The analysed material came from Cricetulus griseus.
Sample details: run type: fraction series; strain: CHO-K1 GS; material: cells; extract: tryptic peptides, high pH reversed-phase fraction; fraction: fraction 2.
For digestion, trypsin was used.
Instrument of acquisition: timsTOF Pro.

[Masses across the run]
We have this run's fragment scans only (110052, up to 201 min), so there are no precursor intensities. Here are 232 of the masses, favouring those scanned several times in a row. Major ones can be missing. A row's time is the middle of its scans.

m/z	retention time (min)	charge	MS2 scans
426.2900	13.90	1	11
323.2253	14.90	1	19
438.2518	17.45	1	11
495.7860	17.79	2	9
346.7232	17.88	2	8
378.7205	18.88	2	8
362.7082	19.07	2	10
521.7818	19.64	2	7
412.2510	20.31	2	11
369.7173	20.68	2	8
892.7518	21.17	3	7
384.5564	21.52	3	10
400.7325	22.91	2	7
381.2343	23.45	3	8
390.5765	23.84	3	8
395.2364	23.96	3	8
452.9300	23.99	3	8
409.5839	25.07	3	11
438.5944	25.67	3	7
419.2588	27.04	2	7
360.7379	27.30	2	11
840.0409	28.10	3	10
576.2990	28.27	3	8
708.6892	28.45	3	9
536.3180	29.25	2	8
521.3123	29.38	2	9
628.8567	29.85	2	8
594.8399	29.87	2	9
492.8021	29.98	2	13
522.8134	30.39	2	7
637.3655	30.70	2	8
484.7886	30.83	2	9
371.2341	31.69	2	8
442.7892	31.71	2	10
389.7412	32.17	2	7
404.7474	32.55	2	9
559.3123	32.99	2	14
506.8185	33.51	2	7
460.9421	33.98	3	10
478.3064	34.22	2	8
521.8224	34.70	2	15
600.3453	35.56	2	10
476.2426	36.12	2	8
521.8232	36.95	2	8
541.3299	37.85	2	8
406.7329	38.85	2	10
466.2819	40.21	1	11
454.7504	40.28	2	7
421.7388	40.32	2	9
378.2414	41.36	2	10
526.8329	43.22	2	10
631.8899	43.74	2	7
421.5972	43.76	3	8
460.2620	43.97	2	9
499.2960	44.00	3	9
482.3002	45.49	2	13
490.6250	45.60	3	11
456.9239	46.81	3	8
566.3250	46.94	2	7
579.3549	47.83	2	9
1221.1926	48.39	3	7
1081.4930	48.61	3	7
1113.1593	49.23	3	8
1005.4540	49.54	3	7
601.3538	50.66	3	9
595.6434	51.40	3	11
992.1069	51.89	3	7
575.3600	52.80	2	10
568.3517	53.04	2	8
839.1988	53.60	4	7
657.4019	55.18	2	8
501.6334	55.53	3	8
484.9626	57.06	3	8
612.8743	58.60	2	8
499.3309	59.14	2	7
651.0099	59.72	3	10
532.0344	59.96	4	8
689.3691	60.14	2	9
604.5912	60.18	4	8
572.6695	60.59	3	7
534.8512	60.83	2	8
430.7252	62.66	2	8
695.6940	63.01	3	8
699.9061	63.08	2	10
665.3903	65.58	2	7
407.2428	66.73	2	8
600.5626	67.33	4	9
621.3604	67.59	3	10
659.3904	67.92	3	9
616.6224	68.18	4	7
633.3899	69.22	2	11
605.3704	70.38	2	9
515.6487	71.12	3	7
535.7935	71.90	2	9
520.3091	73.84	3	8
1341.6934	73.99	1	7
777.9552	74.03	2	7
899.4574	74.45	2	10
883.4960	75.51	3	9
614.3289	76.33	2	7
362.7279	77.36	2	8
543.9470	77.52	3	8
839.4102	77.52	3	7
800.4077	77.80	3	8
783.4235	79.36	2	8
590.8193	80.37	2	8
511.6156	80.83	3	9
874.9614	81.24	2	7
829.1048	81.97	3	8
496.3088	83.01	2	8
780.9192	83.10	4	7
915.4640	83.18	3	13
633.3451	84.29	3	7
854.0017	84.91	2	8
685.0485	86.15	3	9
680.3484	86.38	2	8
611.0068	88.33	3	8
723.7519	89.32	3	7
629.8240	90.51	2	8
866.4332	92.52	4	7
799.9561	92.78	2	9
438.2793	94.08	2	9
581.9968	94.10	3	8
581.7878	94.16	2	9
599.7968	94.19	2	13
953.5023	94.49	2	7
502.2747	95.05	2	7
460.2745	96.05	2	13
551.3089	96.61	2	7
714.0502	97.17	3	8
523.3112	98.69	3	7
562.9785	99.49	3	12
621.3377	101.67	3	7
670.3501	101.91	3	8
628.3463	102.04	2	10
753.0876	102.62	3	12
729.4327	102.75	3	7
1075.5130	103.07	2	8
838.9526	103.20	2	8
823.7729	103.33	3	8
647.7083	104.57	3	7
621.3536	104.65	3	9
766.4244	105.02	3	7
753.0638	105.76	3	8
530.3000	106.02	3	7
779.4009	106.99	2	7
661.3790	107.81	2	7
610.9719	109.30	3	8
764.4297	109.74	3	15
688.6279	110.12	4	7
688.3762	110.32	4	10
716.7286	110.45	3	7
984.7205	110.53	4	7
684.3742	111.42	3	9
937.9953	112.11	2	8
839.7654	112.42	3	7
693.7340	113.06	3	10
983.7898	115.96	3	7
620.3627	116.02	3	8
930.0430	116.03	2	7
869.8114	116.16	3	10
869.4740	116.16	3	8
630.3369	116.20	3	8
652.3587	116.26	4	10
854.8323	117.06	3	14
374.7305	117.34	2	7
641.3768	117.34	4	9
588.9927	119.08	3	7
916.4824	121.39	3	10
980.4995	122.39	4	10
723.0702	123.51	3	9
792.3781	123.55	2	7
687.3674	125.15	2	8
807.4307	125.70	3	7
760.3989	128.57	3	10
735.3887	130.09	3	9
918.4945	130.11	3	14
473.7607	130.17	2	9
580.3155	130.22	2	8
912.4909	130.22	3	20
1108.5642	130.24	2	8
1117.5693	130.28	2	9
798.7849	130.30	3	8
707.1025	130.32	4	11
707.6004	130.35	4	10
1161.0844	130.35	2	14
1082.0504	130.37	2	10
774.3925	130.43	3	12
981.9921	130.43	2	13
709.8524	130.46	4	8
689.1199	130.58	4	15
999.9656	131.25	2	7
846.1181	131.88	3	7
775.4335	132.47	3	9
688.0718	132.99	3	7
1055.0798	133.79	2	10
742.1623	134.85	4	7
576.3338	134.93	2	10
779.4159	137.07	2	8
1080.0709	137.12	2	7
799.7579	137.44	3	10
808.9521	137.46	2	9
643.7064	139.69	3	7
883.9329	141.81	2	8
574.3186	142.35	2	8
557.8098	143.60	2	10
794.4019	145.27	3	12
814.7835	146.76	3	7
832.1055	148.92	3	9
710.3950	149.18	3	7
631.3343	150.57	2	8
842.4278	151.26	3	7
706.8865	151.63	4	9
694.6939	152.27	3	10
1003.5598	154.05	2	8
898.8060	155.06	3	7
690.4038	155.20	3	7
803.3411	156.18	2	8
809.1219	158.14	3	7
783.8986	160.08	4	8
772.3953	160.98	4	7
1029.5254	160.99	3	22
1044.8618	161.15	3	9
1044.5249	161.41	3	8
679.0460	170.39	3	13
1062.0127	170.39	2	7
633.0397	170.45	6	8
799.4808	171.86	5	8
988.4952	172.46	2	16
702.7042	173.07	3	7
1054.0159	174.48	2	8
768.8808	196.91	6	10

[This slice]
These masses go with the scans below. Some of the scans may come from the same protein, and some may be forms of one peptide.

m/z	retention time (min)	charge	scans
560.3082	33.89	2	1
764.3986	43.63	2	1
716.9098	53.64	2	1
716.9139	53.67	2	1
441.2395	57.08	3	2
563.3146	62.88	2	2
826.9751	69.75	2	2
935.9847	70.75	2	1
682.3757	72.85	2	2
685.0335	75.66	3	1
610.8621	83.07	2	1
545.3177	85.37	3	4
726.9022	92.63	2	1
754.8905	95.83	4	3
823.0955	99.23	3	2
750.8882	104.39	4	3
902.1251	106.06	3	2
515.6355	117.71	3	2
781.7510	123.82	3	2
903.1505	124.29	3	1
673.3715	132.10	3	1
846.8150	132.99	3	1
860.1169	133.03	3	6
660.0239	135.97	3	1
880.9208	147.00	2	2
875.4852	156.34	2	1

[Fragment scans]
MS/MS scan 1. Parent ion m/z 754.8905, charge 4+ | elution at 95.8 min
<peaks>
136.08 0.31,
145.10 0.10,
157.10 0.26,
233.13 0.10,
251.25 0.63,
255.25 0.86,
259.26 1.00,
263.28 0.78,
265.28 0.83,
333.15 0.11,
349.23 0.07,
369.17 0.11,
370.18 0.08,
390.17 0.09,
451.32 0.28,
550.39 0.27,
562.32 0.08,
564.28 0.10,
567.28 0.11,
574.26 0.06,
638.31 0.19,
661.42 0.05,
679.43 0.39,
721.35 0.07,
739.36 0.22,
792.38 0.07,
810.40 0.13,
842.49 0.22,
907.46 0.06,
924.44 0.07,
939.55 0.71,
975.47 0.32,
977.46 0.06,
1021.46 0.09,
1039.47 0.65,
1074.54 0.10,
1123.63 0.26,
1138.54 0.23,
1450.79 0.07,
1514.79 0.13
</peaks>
Candidate: (tmtpro)-M(ox)QQENMK(tmtpro)PQEQLTLEPYER (55%); something else (45%)
From: rRNA 2'-O-methyltransferase fibrillarin isoform X2 (Fbl, A0A061HTZ6), if the peptide is right
Explained peaks:
136.08	immonium Y
1514.79	b7
564.28	y4
1450.79	b7-CH4SO
907.46	y7
Likely co-fragmented peptide: (tmtpro)-M(ox)DATANDVPSPYEVK(tmtpro) [z=3] - y1 451.32, y2 550.39, b2 567.28, b3 638.31, y3 679.43, b4 739.36, b5 810.40, y4 842.49, b6 924.44, y5 939.55, b7 1039.47, y7 1123.63, b8 1138.54

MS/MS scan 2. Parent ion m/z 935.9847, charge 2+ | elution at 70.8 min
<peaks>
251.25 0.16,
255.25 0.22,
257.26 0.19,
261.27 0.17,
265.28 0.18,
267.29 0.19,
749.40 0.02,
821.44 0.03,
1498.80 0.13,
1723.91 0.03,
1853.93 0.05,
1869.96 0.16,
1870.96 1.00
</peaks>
Candidate: (tmtpro)-MQQENMK(tmtpro)PQE (60%); something else (40%)
From: rRNA 2'-O-methyltransferase fibrillarin isoform X2 (Fbl, A0A061HTZ6), if the peptide is right
Explained peaks:
1870.96	parent
1498.80	b7
1723.91	b9

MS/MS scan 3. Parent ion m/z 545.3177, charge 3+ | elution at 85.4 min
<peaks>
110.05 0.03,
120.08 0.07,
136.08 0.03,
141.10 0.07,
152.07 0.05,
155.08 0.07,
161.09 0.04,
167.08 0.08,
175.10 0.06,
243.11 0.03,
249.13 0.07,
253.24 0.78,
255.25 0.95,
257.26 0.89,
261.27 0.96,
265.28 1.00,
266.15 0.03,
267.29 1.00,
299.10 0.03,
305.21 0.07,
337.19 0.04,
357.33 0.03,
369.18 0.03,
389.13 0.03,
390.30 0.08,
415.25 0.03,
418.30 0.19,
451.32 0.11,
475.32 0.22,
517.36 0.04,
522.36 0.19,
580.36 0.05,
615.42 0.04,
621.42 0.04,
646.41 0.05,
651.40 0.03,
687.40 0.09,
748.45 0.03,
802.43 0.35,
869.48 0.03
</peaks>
Candidate: (tmtpro)-LGPDDPNVAK(tmtpro) (99%)
From: Kinesin light chain (Klc2, G3I2F0)
Explained peaks:
802.43	b5
475.32	b2
522.36	y2
418.30	b1
451.32	y1
687.40	b4
390.30	a1
305.21	whole tag
621.42	y3

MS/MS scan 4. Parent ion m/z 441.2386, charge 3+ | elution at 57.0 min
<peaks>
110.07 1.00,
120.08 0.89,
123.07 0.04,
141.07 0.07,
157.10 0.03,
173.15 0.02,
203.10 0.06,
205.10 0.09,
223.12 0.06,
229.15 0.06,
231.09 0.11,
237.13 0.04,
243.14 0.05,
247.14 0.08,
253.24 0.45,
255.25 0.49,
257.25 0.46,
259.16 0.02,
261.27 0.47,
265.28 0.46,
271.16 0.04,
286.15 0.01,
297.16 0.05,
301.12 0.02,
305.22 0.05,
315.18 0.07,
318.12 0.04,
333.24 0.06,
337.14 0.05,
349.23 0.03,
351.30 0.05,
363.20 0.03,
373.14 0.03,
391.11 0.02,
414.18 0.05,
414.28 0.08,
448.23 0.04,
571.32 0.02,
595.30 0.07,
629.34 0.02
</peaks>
Candidate: (tmtpro)-HEGVFIC(cam)R (90%)
From: rRNA 2'-O-methyltransferase fibrillarin isoform X2 (Fbl, A0A061HTZ6)
Explained peaks:
110.07	immonium H
120.08	immonium F
414.28	a1
595.30	y4
305.22	whole tag
318.12	y2-NH3
448.23	y3
571.32	b2

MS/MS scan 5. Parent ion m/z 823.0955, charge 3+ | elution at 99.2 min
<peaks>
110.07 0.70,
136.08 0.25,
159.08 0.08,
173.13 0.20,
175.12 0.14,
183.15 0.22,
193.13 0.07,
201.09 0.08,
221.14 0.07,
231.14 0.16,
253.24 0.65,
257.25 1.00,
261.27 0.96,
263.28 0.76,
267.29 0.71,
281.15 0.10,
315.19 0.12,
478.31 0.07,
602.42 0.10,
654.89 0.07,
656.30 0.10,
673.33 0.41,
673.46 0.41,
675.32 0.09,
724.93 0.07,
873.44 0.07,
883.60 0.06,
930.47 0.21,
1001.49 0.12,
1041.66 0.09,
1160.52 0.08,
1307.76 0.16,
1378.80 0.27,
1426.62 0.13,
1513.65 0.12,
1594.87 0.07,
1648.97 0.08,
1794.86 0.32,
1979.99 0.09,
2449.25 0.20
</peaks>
Candidate: (tmtpro)-ALLAPLASHEASEAEPGSQER (99%)
From: Kinesin light chain (Klc2, G3I2F0)
Explained peaks:
110.07	immonium H
673.46	b4
673.33	y6
1378.80	b11
1307.76	b10
175.12	y1
1426.62	y13
1513.65	y14
656.30	y6-NH3
602.42	b3
1041.66	b8
1160.52	y11
1594.87	b13
883.60	b6

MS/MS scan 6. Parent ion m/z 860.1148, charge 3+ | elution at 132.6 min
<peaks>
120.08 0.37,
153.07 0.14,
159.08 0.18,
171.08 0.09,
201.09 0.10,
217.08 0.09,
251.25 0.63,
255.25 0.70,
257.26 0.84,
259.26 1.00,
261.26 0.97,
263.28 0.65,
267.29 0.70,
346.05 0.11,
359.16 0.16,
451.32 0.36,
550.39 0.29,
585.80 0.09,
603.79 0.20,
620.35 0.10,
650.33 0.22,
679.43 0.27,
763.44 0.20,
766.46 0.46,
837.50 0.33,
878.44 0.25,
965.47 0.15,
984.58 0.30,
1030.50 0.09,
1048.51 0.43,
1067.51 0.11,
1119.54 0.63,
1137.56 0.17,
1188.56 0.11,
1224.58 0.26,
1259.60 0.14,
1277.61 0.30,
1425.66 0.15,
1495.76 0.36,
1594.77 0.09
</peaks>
Candidate: (tmtpro)-ANC(cam)IDSTASAEAVFASEVK(tmtpro) (99%)
From: rRNA 2'-O-methyltransferase fibrillarin isoform X2 (Fbl, A0A061HTZ6)
Explained peaks:
1119.54	b8-H2O
766.46	y4
1048.51	b7-H2O
451.32	y1
837.50	y5
1277.61	b10-H2O
984.58	y6
550.39	y2
679.43	y3
1224.58	b9
878.44	b5
650.33	b3
1137.56	b8
965.47	b6
1594.77	b13

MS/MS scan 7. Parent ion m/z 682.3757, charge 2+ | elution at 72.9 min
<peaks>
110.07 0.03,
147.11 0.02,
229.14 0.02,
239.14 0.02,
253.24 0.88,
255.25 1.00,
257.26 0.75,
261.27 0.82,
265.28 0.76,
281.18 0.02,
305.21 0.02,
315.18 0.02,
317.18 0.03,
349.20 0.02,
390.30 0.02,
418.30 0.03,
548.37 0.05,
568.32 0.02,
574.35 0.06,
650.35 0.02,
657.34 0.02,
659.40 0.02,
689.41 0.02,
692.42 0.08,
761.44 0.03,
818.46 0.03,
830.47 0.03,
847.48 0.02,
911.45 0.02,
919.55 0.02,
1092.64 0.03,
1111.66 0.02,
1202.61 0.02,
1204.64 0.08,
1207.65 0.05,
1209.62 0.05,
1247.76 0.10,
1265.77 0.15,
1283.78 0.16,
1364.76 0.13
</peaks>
Candidate: no confident match

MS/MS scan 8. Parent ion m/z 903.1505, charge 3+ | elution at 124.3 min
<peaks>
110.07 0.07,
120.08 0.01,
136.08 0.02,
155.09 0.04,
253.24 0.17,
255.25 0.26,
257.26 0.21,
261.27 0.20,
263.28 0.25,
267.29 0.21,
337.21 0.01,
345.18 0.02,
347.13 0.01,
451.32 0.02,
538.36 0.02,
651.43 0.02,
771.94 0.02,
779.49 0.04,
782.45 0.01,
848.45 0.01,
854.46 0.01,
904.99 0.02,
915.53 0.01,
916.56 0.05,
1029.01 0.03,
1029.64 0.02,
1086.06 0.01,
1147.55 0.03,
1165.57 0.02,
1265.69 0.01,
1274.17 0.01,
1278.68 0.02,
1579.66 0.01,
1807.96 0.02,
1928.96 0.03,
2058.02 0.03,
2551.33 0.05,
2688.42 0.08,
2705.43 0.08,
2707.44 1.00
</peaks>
Candidate: (tmtpro)-AQETNTTDLGEDVIHQLSK(tmtpro) (90%)
From: WD repeat-containing protein 75 (H671_2g7111, A0A061ID83)
Explained peaks:
2707.44	parent
110.07	immonium H
916.56	y5
779.49	y4
1928.96	b15
1147.55	b8-H2O
1029.01	b16++
651.43	y3
1029.64	y6
1165.57	b8
771.94	y11++
538.36	y2
451.32	y1
848.45	b5

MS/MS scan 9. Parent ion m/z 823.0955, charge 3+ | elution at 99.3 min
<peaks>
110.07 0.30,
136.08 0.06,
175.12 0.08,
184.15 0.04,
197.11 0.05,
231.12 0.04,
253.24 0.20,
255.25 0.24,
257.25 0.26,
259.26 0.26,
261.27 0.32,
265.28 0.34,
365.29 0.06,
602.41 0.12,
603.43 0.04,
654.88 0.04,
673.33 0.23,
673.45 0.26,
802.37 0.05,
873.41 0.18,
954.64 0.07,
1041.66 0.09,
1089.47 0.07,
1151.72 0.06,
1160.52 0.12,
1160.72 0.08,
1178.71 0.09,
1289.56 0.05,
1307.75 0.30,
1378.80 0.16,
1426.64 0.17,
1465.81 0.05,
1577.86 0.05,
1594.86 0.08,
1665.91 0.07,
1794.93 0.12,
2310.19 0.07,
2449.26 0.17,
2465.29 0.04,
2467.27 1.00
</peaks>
Same precursor as scan 5 and at about the same time. Recurring here: scan 5's b8, b10, b11, b13, y1, y6, y11 and y13.
Candidate: (tmtpro)-ALLAPLASHEASEAEPGSQER (99%)
From: Kinesin light chain (Klc2, G3I2F0)
Explained peaks:
2467.27	parent
110.07	immonium H
1307.75	b10
673.45	b4
673.33	y6
873.41	y8
1426.64	y13
1378.80	b11
1160.52	y11
1794.93	b15
602.41	b3
1041.66	b8
1178.71	b9
1160.72	b9-H2O
1594.86	b13
175.12	y1
1089.47	y10
954.64	b7
1665.91	b14
1289.56	y12
802.37	y7
1465.81	b12

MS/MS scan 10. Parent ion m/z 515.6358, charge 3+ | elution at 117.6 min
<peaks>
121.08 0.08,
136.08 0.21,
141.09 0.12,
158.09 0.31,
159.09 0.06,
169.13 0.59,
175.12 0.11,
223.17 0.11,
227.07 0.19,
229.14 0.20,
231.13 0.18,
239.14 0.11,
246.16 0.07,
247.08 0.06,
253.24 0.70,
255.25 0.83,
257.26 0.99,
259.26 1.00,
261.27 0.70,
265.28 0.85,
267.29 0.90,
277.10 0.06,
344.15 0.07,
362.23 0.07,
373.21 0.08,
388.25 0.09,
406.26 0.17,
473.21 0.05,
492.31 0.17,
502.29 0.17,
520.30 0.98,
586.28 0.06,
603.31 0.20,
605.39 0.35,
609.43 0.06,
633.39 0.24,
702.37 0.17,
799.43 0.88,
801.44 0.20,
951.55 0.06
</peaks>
Candidate: (tmtpro)-TNIIPVIEDAR (95%)
From: rRNA 2'-O-methyltransferase fibrillarin isoform X2 (Fbl, A0A061HTZ6)
Explained peaks:
520.30	b2
799.43	y7
605.39	a3
158.09	y1-NH3
633.39	b3
603.31	y5
492.31	a2
406.26	b1
502.29	b2-H2O
702.37	y6
175.12	y1
344.15	y3-NH3
246.16	y2
586.28	y5-NH3

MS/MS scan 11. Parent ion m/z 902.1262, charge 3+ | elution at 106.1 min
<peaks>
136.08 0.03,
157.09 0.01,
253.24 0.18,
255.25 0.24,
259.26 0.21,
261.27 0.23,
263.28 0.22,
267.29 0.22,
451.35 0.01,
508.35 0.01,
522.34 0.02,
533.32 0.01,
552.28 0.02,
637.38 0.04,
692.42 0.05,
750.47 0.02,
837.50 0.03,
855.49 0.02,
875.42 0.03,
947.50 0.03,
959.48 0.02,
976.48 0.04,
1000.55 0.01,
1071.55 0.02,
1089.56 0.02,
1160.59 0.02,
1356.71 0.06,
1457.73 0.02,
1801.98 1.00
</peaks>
Candidate: (tmtpro)-C(cam)SPPETLASTPDSGYSIDAK(tmtpro) (90%)
From: Protein furry homolog-like isoform X10 (Fryl, A0A9J7EYM0)
Explained peaks:
1356.71	y10
637.38	y3
976.48	b6
875.42	b5
136.08	immonium Y
837.50	y5
1071.55	b7-H2O
1457.73	y11
750.47	y4
1089.56	b7
552.28	b2
1160.59	b8
1000.55	y6

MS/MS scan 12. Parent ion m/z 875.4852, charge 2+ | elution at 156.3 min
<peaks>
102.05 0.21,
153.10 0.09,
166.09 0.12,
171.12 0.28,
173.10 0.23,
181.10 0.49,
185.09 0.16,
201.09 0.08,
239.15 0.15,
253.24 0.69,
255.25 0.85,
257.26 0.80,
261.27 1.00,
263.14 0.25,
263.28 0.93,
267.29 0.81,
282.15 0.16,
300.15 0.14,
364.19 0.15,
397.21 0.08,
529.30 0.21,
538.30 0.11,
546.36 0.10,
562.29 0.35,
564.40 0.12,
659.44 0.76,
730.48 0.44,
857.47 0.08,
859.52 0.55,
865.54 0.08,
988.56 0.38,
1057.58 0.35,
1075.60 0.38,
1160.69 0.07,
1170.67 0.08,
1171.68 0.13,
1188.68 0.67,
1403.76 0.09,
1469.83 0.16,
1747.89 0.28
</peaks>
Candidate: (tmtpro)-QLLAEESLPTTPF (99%)
From: WD repeat-containing protein 75 (H671_2g7111, A0A061ID83)
Explained peaks:
659.44	b3
1188.68	b8
859.52	b5
730.48	b4
1075.60	b7
988.56	b6
562.29	y5
1057.58	b7-H2O
263.14	y2
102.05	immonium E
1469.83	b11-H2O
364.19	y3
166.09	y1
546.36	b2
1170.67	b8-H2O
397.21	internal PTTP
1160.69	a8

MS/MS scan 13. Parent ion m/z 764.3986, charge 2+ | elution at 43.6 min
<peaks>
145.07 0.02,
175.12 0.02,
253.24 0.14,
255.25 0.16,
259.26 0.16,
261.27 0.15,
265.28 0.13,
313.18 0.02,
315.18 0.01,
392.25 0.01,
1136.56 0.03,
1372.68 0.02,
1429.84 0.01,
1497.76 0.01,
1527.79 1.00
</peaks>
Candidate: (tmtpro)-SPSSSTGSIASSR (60%); something else (40%)
From: Disintegrin and metalloproteinase domain-containing protein 22 isoform X13 (Adam22, A0A9J7EZL2), if the peptide is right
Explained peaks:
1527.79	parent
1136.56	y12
175.12	y1
392.25	b1

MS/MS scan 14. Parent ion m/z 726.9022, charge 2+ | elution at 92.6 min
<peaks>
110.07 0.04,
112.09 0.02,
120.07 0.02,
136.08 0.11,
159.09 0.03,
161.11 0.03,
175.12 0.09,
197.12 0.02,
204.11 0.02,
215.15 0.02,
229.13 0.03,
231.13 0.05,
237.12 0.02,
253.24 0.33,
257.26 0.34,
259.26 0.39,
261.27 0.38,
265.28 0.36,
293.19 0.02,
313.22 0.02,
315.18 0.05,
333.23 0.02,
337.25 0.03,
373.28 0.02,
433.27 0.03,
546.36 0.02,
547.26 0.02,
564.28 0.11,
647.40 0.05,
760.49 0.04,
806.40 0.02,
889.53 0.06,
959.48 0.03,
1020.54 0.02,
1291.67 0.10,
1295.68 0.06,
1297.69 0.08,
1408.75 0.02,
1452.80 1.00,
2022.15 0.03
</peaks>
Candidate: (tmtpro)-QLTLEPYER (80%); something else (20%)
From: rRNA 2'-O-methyltransferase fibrillarin isoform X2 (Fbl, A0A061HTZ6), if the peptide is right
Explained peaks:
1452.80	parent
564.28	y4
136.08	immonium Y
175.12	y1
889.53	b5
647.40	b3
760.49	b4
433.27	b1
112.09	immonium R-NH3
1020.54	y8
806.40	y6
546.36	b2
547.26	y4-NH3

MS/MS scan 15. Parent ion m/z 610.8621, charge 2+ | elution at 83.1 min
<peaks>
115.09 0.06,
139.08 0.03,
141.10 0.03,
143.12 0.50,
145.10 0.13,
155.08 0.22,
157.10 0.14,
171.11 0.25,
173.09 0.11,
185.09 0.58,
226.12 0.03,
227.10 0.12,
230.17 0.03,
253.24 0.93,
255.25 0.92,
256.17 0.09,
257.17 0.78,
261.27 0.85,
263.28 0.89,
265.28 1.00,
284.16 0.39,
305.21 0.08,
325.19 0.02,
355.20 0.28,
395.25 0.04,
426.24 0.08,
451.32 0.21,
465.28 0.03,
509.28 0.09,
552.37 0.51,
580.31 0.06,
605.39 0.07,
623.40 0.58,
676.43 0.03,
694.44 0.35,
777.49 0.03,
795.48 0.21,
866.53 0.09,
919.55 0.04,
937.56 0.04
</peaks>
Candidate: (ac)-AAVAATAATK(tmtpro) (99%)
From: Very-long-chain (3R)-3-hydroxyacyl-CoA dehydratase (Hacd2, A0A8C2L9Y9)
Explained peaks:
185.09	b2
623.40	y3
552.37	y2
284.16	b3
694.44	y4
355.20	b4
795.48	y5
451.32	y1
157.10	a2
866.53	y6
256.17	a3
509.28	b6-H2O
426.24	b5
605.39	y3-H2O
580.31	b7-H2O
937.56	y7
919.55	y7-H2O
676.43	y4-H2O
777.49	y5-H2O

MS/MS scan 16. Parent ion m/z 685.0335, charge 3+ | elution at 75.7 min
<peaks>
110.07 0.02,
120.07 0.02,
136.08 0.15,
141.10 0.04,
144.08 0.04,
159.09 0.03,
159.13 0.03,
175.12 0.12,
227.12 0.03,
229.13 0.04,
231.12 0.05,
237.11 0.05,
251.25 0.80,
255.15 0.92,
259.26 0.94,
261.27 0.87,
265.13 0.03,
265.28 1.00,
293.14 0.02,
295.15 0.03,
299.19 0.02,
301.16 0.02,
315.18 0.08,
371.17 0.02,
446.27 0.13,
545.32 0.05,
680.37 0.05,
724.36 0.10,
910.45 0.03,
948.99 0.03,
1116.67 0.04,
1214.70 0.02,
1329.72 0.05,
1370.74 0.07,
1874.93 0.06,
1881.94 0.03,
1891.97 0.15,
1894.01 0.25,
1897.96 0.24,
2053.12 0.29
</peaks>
Candidate: (tmtpro)-EK(tmtpro)YNADYDLSAR (90%)
From: Metaxin-1 (Mtx1, A0A9J7J7U0)
Explained peaks:
136.08	immonium Y
446.27	y4
175.12	y1
724.36	y6
315.18	y3-H2O
1329.72	b6
229.13	y2-NH3
1214.70	b5

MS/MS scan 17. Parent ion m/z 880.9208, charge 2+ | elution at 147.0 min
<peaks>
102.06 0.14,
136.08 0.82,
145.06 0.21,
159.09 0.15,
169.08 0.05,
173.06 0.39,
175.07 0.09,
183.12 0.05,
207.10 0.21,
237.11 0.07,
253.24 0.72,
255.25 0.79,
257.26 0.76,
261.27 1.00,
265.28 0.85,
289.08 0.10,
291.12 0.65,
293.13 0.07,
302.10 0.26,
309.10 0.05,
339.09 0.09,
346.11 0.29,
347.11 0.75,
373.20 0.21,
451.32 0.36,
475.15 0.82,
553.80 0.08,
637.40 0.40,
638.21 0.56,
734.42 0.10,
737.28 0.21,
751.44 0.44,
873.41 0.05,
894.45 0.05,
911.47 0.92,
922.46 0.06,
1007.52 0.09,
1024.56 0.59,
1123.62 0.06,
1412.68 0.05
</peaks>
Candidate: (ac)-MDGEYVLC(cam)NWK(tmtpro) (99%)
From: PWWP domain containing 3B (Pwwp3b, A0A8C2LVS9)
Explained peaks:
911.47	y4
475.15	b4
136.08	immonium Y
1024.56	y5
638.21	b5
751.44	y3
637.40	y2
173.06	internal DG
451.32	y1
346.11	b3
302.10	internal DGE
737.28	b6
145.06	internal DG-CO
159.09	immonium W
102.06	immonium E
734.42	y3-NH3
289.08	b2
1007.52	y5-NH3
553.80	y6-NH3++
1123.62	y6
894.45	y4-NH3

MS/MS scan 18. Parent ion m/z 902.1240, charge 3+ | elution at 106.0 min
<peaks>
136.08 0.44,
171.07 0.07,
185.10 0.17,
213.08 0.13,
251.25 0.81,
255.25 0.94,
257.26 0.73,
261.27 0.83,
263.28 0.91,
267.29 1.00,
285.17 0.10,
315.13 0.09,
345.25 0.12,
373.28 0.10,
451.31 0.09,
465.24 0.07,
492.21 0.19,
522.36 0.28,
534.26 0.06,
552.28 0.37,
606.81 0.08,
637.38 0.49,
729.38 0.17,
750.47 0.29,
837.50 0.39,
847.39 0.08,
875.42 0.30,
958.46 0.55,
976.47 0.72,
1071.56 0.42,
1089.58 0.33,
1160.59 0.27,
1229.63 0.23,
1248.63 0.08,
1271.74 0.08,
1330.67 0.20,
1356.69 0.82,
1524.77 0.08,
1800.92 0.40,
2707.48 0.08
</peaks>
The same precursor as scan 11 and at about the same time. Shared peaks include that scan's b2, b5, b6, b8, y3, y4, y5 and y10.
Candidate: (tmtpro)-C(cam)SPPETLASTPDSGYSIDAK(tmtpro) (99%)
From: Protein furry homolog-like isoform X10 (Fryl, A0A9J7EYM0)
Explained peaks:
1356.69	y10
976.47	b6
958.46	b6-H2O
637.38	y3
136.08	immonium Y
1071.56	b7-H2O
837.50	y5
552.28	b2
875.42	b5
750.47	y4
522.36	y2
1160.59	b8
1229.63	b9-H2O
1330.67	b10-H2O
729.38	y11++
451.31	y1
465.24	b1
534.26	b2-H2O

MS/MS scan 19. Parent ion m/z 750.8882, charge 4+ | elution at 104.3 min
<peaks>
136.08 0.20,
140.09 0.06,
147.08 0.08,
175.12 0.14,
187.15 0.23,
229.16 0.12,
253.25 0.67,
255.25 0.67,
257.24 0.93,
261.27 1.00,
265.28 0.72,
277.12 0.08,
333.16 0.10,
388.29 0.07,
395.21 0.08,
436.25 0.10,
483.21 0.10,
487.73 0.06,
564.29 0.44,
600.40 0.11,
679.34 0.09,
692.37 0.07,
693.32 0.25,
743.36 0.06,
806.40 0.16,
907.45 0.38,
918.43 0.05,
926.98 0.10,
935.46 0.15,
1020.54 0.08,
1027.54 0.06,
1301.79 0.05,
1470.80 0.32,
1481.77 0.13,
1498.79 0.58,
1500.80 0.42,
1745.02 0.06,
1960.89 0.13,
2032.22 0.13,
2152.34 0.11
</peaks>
Candidate: (tmtpro)-MQQENMK(tmtpro)PQEQLTLEPYER (99%)
From: rRNA 2'-O-methyltransferase fibrillarin isoform X2 (Fbl, A0A061HTZ6)
Explained peaks:
1498.79	b7
907.45	y7
1470.80	a7
693.32	y5
136.08	immonium Y
806.40	y6
935.46	b5
175.12	y1
1481.77	b7-NH3
436.25	b1
926.98	b10++
483.21	internal PQEQ
1020.54	y8
692.37	b3
743.36	y12-NH3++
918.43	b5-NH3

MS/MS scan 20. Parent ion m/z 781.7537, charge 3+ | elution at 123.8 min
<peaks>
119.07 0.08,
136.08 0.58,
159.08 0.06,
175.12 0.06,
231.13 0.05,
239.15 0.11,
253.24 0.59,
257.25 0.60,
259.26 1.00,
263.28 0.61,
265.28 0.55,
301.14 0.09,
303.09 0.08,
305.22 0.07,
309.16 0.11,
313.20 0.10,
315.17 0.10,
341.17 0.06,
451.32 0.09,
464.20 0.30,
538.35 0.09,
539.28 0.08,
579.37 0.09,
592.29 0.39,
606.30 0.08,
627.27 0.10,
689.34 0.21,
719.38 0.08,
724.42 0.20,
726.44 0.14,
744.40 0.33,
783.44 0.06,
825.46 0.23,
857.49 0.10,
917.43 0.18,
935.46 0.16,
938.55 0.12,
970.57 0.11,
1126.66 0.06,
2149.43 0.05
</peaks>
Candidate: (tmtpro)-DGDPPMPTTGVILPSGNTLR as its M+1 isotope (90%)
From: Protein furry homolog-like isoform X10 (Fryl, A0A9J7EYM0)
Explained peaks:
592.29	b3
744.40	y7
689.34	b4
917.43	b6
970.57	y9
315.17	y6-H2O++
857.49	y8
305.22	whole tag
175.12	y1
1126.66	y11

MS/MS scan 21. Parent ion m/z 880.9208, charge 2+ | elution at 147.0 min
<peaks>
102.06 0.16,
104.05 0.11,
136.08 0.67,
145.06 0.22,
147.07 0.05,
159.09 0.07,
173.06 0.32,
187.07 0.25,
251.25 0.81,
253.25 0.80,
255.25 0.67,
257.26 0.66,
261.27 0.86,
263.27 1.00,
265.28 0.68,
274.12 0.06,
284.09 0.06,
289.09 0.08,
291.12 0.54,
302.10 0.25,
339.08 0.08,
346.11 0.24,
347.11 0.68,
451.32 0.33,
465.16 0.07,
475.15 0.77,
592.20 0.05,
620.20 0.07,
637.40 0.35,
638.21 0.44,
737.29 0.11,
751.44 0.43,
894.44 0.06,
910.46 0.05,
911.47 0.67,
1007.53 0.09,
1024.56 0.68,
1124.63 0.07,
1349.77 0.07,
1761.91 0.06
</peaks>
Same precursor as scan 17 and at about the same time. Recurring here: scan 17's b4, b5, b6, y1, y2, y3, y4 and y5.
Candidate: (ac)-MDGEYVLC(cam)NWK(tmtpro) (99%)
From: PWWP domain containing 3B (Pwwp3b, A0A8C2LVS9)
Explained peaks:
475.15	b4
1024.56	y5
911.47	y4
136.08	immonium Y
638.21	b5
751.44	y3
637.40	y2
451.32	y1
346.11	b3
102.06	immonium E
737.29	b6
104.05	immonium M
1007.53	y5-NH3
289.09	b2
620.20	b5-H2O
159.09	immonium W
894.44	y4-NH3

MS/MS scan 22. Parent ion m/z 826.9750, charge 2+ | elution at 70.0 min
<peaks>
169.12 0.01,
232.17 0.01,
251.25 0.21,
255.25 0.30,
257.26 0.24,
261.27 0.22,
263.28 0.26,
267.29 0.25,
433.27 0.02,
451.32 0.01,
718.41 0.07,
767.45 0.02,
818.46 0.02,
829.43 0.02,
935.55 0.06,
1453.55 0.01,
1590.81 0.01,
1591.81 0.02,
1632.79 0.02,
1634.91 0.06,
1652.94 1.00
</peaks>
Candidate: (tmtpro)-QGLDPASQTK(tmtpro) (90%)
From: Kinesin light chain (Klc2, G3I2F0)
Explained peaks:
1652.94	parent
718.41	b4
935.55	y6
818.46	parent-NH3++
767.45	y4
433.27	b1
451.32	y1

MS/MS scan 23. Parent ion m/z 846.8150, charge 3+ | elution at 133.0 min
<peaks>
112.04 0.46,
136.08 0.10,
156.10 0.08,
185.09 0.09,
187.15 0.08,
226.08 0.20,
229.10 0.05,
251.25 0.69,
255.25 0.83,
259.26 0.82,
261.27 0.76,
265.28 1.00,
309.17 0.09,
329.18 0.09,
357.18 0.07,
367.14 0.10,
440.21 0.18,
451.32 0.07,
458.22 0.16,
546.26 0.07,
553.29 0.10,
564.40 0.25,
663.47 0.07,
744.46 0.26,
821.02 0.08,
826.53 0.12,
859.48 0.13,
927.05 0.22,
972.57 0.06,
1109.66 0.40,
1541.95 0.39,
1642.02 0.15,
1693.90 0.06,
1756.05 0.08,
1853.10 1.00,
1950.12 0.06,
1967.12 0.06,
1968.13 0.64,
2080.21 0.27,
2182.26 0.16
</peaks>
Candidate: (ac)-SNITIDPDVK(tmtpro)PGEYVIK(tmtpro) (99%)
From: Protein furry homolog-like isoform X10 (Fryl, A0A9J7EYM0)
Explained peaks:
1853.10	y11
1968.13	y12
1109.66	y7
1541.95	y8
744.46	internal PDVK(tmtpro)
564.40	y2
927.05	y11++
226.08	b2-H2O
440.21	b4-H2O
2182.26	y14
458.22	b4
826.53	y4
553.29	b5-H2O
136.08	immonium Y
329.18	a3
821.02	y9++
1756.05	y10
357.18	b3
451.32	y1
663.47	y3
1950.12	y12-H2O

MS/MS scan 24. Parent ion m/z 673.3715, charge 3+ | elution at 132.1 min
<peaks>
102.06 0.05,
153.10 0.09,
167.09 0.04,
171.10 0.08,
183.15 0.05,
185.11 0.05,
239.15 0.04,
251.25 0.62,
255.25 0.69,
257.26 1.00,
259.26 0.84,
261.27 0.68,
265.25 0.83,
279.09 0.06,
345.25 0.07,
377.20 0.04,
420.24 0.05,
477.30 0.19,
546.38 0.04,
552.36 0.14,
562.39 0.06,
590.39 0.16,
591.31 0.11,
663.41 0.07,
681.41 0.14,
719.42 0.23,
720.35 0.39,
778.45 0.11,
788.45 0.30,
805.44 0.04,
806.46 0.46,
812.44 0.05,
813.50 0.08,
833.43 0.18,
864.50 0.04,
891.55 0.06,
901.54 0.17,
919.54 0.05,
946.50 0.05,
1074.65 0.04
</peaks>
Candidate: (tmtpro)-TAIESIASEMETK(tmtpro) (99%)
From: PWWP domain containing 3B (Pwwp3b, A0A8C2LVS9)
Explained peaks:
806.46	b5
788.45	b5-H2O
719.42	b4
477.30	b2
901.54	b6-H2O
590.39	b3
552.36	y2
681.41	y3
663.41	y3-H2O
562.39	a3
812.44	y4
919.54	b6
102.06	immonium E

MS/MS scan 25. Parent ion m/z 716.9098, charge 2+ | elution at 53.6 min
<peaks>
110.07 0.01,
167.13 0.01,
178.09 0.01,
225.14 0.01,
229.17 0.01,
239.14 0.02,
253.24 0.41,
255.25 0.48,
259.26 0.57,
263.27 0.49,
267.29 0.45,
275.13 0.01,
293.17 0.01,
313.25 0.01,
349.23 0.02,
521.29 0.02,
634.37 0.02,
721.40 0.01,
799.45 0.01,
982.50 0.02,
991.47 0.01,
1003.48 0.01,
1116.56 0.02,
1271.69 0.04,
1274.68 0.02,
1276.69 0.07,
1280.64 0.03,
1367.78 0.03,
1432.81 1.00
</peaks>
Candidate: (tmtpro)-SEISSSSK(tmtpro) (90%)
From: PWWP domain containing 3B (Pwwp3b, A0A8C2LVS9)
Explained peaks:
1432.81	parent
982.50	b7
521.29	b2
634.37	b3
799.45	y5
721.40	b4

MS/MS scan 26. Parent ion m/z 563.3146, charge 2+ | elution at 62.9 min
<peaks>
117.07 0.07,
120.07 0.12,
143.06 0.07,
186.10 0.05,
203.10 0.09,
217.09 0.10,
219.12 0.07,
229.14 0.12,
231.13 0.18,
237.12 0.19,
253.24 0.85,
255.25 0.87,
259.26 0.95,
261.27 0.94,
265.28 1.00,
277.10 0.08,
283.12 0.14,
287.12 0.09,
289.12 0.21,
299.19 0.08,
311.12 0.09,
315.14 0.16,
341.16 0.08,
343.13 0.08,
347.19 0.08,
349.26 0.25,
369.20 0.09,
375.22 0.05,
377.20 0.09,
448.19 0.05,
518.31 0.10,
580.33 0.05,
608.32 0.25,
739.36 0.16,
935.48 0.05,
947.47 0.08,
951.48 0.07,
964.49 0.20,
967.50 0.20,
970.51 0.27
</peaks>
Candidate: (tmtpro)-SSEMLVR (90%)
From: Kinesin light chain (Klc2, G3I2F0)
Explained peaks:
608.32	b3
739.36	b4
518.31	y4
580.33	a3

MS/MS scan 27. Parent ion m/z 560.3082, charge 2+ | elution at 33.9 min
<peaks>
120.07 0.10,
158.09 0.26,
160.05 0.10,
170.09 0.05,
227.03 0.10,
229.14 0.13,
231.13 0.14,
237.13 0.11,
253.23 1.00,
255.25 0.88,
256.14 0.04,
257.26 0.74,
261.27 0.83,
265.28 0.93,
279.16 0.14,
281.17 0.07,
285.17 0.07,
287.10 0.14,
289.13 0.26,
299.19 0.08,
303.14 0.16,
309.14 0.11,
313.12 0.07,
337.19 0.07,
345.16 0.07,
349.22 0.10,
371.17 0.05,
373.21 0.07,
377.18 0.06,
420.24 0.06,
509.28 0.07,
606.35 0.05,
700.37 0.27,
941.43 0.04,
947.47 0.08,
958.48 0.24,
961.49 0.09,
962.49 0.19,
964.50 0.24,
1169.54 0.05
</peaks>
Candidate: (tmtpro)-DVSGGAGPR (90%)
From: Kinesin light chain (Klc2, G3I2F0)
Explained peaks:
700.37	y8
420.24	b1
606.35	b3

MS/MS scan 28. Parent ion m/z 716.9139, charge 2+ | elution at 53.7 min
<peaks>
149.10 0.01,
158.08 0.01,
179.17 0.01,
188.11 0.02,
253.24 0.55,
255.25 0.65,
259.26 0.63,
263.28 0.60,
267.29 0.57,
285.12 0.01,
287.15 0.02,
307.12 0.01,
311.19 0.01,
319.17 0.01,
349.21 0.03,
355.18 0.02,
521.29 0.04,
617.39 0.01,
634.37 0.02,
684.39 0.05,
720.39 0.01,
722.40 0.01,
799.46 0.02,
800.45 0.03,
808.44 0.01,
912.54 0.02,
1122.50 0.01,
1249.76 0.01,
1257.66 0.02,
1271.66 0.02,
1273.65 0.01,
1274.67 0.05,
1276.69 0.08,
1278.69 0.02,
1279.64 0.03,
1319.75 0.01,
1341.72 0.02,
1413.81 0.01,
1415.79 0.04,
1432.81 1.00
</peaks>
Same precursor as scan 25 and at about the same time. The peaks in common include that scan's b2, b3 and y5.
Candidate: (tmtpro)-SEISSSSK(tmtpro) (90%)
From: PWWP domain containing 3B (Pwwp3b, A0A8C2LVS9)
Explained peaks:
521.29	b2
634.37	b3
912.54	y6
799.46	y5
808.44	b5

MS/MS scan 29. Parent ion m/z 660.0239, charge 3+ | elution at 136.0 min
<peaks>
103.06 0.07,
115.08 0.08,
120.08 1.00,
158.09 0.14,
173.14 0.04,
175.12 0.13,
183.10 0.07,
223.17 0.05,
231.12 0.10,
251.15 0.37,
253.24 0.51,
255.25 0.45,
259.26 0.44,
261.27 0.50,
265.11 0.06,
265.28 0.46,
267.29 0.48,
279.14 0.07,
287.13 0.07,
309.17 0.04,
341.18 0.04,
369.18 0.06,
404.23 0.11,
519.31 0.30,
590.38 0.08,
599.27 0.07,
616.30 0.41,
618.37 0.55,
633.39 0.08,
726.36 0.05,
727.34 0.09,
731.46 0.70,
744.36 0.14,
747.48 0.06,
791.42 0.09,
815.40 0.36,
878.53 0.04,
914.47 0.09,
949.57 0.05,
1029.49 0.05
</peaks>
Candidate: (tmtpro)-VDVIFADVAQPDQTR (99%)
From: rRNA 2'-O-methyltransferase fibrillarin isoform X2 (Fbl, A0A061HTZ6)
Explained peaks:
120.08	immonium F
731.46	b4
618.37	b3
616.30	y5
815.40	y7
519.31	b2
744.36	y6
158.09	y1-NH3
175.12	y1
727.34	y6-NH3
914.47	y8
590.38	a3
599.27	y5-NH3
1029.49	y9
726.36	y6-H2O
949.57	b6
878.53	b5

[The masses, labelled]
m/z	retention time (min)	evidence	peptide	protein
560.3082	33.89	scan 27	(tmtpro)-DVSGGAGPR	Klc2
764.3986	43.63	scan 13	(tmtpro)-SPSSSTGSIASSR (uncertain)	Adam22, if the peptide is right
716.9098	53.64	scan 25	(tmtpro)-SEISSSSK(tmtpro)	Pwwp3b
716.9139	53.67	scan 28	(tmtpro)-SEISSSSK(tmtpro)	Pwwp3b
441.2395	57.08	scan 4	(tmtpro)-HEGVFIC(cam)R	Fbl
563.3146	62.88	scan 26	(tmtpro)-SSEMLVR	Klc2
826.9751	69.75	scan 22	(tmtpro)-QGLDPASQTK(tmtpro)	Klc2
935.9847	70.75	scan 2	(tmtpro)-MQQENMK(tmtpro)PQE (uncertain)	Fbl, if the peptide is right
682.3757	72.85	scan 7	not assigned	-
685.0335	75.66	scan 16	(tmtpro)-EK(tmtpro)YNADYDLSAR	Mtx1
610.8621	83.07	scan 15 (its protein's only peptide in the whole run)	(ac)-AAVAATAATK(tmtpro)	Hacd2 (rests on one peptide)
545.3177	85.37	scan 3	(tmtpro)-LGPDDPNVAK(tmtpro)	Klc2
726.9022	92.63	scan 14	(tmtpro)-QLTLEPYER (uncertain)	Fbl, if the peptide is right
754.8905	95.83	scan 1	(tmtpro)-M(ox)QQENMK(tmtpro)PQEQLTLEPYER (uncertain)	Fbl, if the peptide is right
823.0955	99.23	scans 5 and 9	(tmtpro)-ALLAPLASHEASEAEPGSQER	Klc2
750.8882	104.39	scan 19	(tmtpro)-MQQENMK(tmtpro)PQEQLTLEPYER	Fbl
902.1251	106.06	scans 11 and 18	(tmtpro)-C(cam)SPPETLASTPDSGYSIDAK(tmtpro)	Fryl
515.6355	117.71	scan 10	(tmtpro)-TNIIPVIEDAR	Fbl
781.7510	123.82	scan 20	(tmtpro)-DGDPPMPTTGVILPSGNTLR as its M+1 isotope	Fryl
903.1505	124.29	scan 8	(tmtpro)-AQETNTTDLGEDVIHQLSK(tmtpro)	WD repeat-containing protein 75 (A0A061ID83)
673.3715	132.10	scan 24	(tmtpro)-TAIESIASEMETK(tmtpro)	Pwwp3b
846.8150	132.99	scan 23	(ac)-SNITIDPDVK(tmtpro)PGEYVIK(tmtpro)	Fryl
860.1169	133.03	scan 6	(tmtpro)-ANC(cam)IDSTASAEAVFASEVK(tmtpro)	Fbl
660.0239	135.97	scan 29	(tmtpro)-VDVIFADVAQPDQTR	Fbl
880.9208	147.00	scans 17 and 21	(ac)-MDGEYVLC(cam)NWK(tmtpro)	Pwwp3b
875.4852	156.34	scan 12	(tmtpro)-QLLAEESLPTTPF	WD repeat-containing protein 75 (A0A061ID83)

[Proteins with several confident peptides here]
- Scans 3, 5, 9, 22, 26 and 27: 5 peptides of Kinesin light chain (Klc2, G3I2F0). These scans cover residues 37-57, 358-367, 481-490, 510-518 and 556-562 of its 622 residues.
- Scans 4, 6, 10, 19 and 29: 5 peptides of rRNA 2'-O-methyltransferase fibrillarin isoform X2 (Fbl, A0A061HTZ6). These scans cover residues 102-109, 217-227, 239-253, 275-293 and 295-313 of its 330 residues. Scans 1, 2 and 14 may belong here too.
- Scans 8 and 12: 2 peptides of WD repeat-containing protein 75 (H671_2g7111, A0A061ID83). These scans cover residues 688-700 and 797-815 of its 835 residues.
- Scans 11, 18, 20 and 23: 3 peptides of Protein furry homolog-like isoform X10 (Fryl, A0A9J7EYM0). These scans cover residues 59-75, 537-556 and 965-984 of its 3089 residues.
- Scans 17, 21, 24, 25 and 28: 3 peptides of PWWP domain containing 3B (Pwwp3b, A0A8C2LVS9). These scans cover residues 1-11, 23-30 and 167-179 of its 682 residues.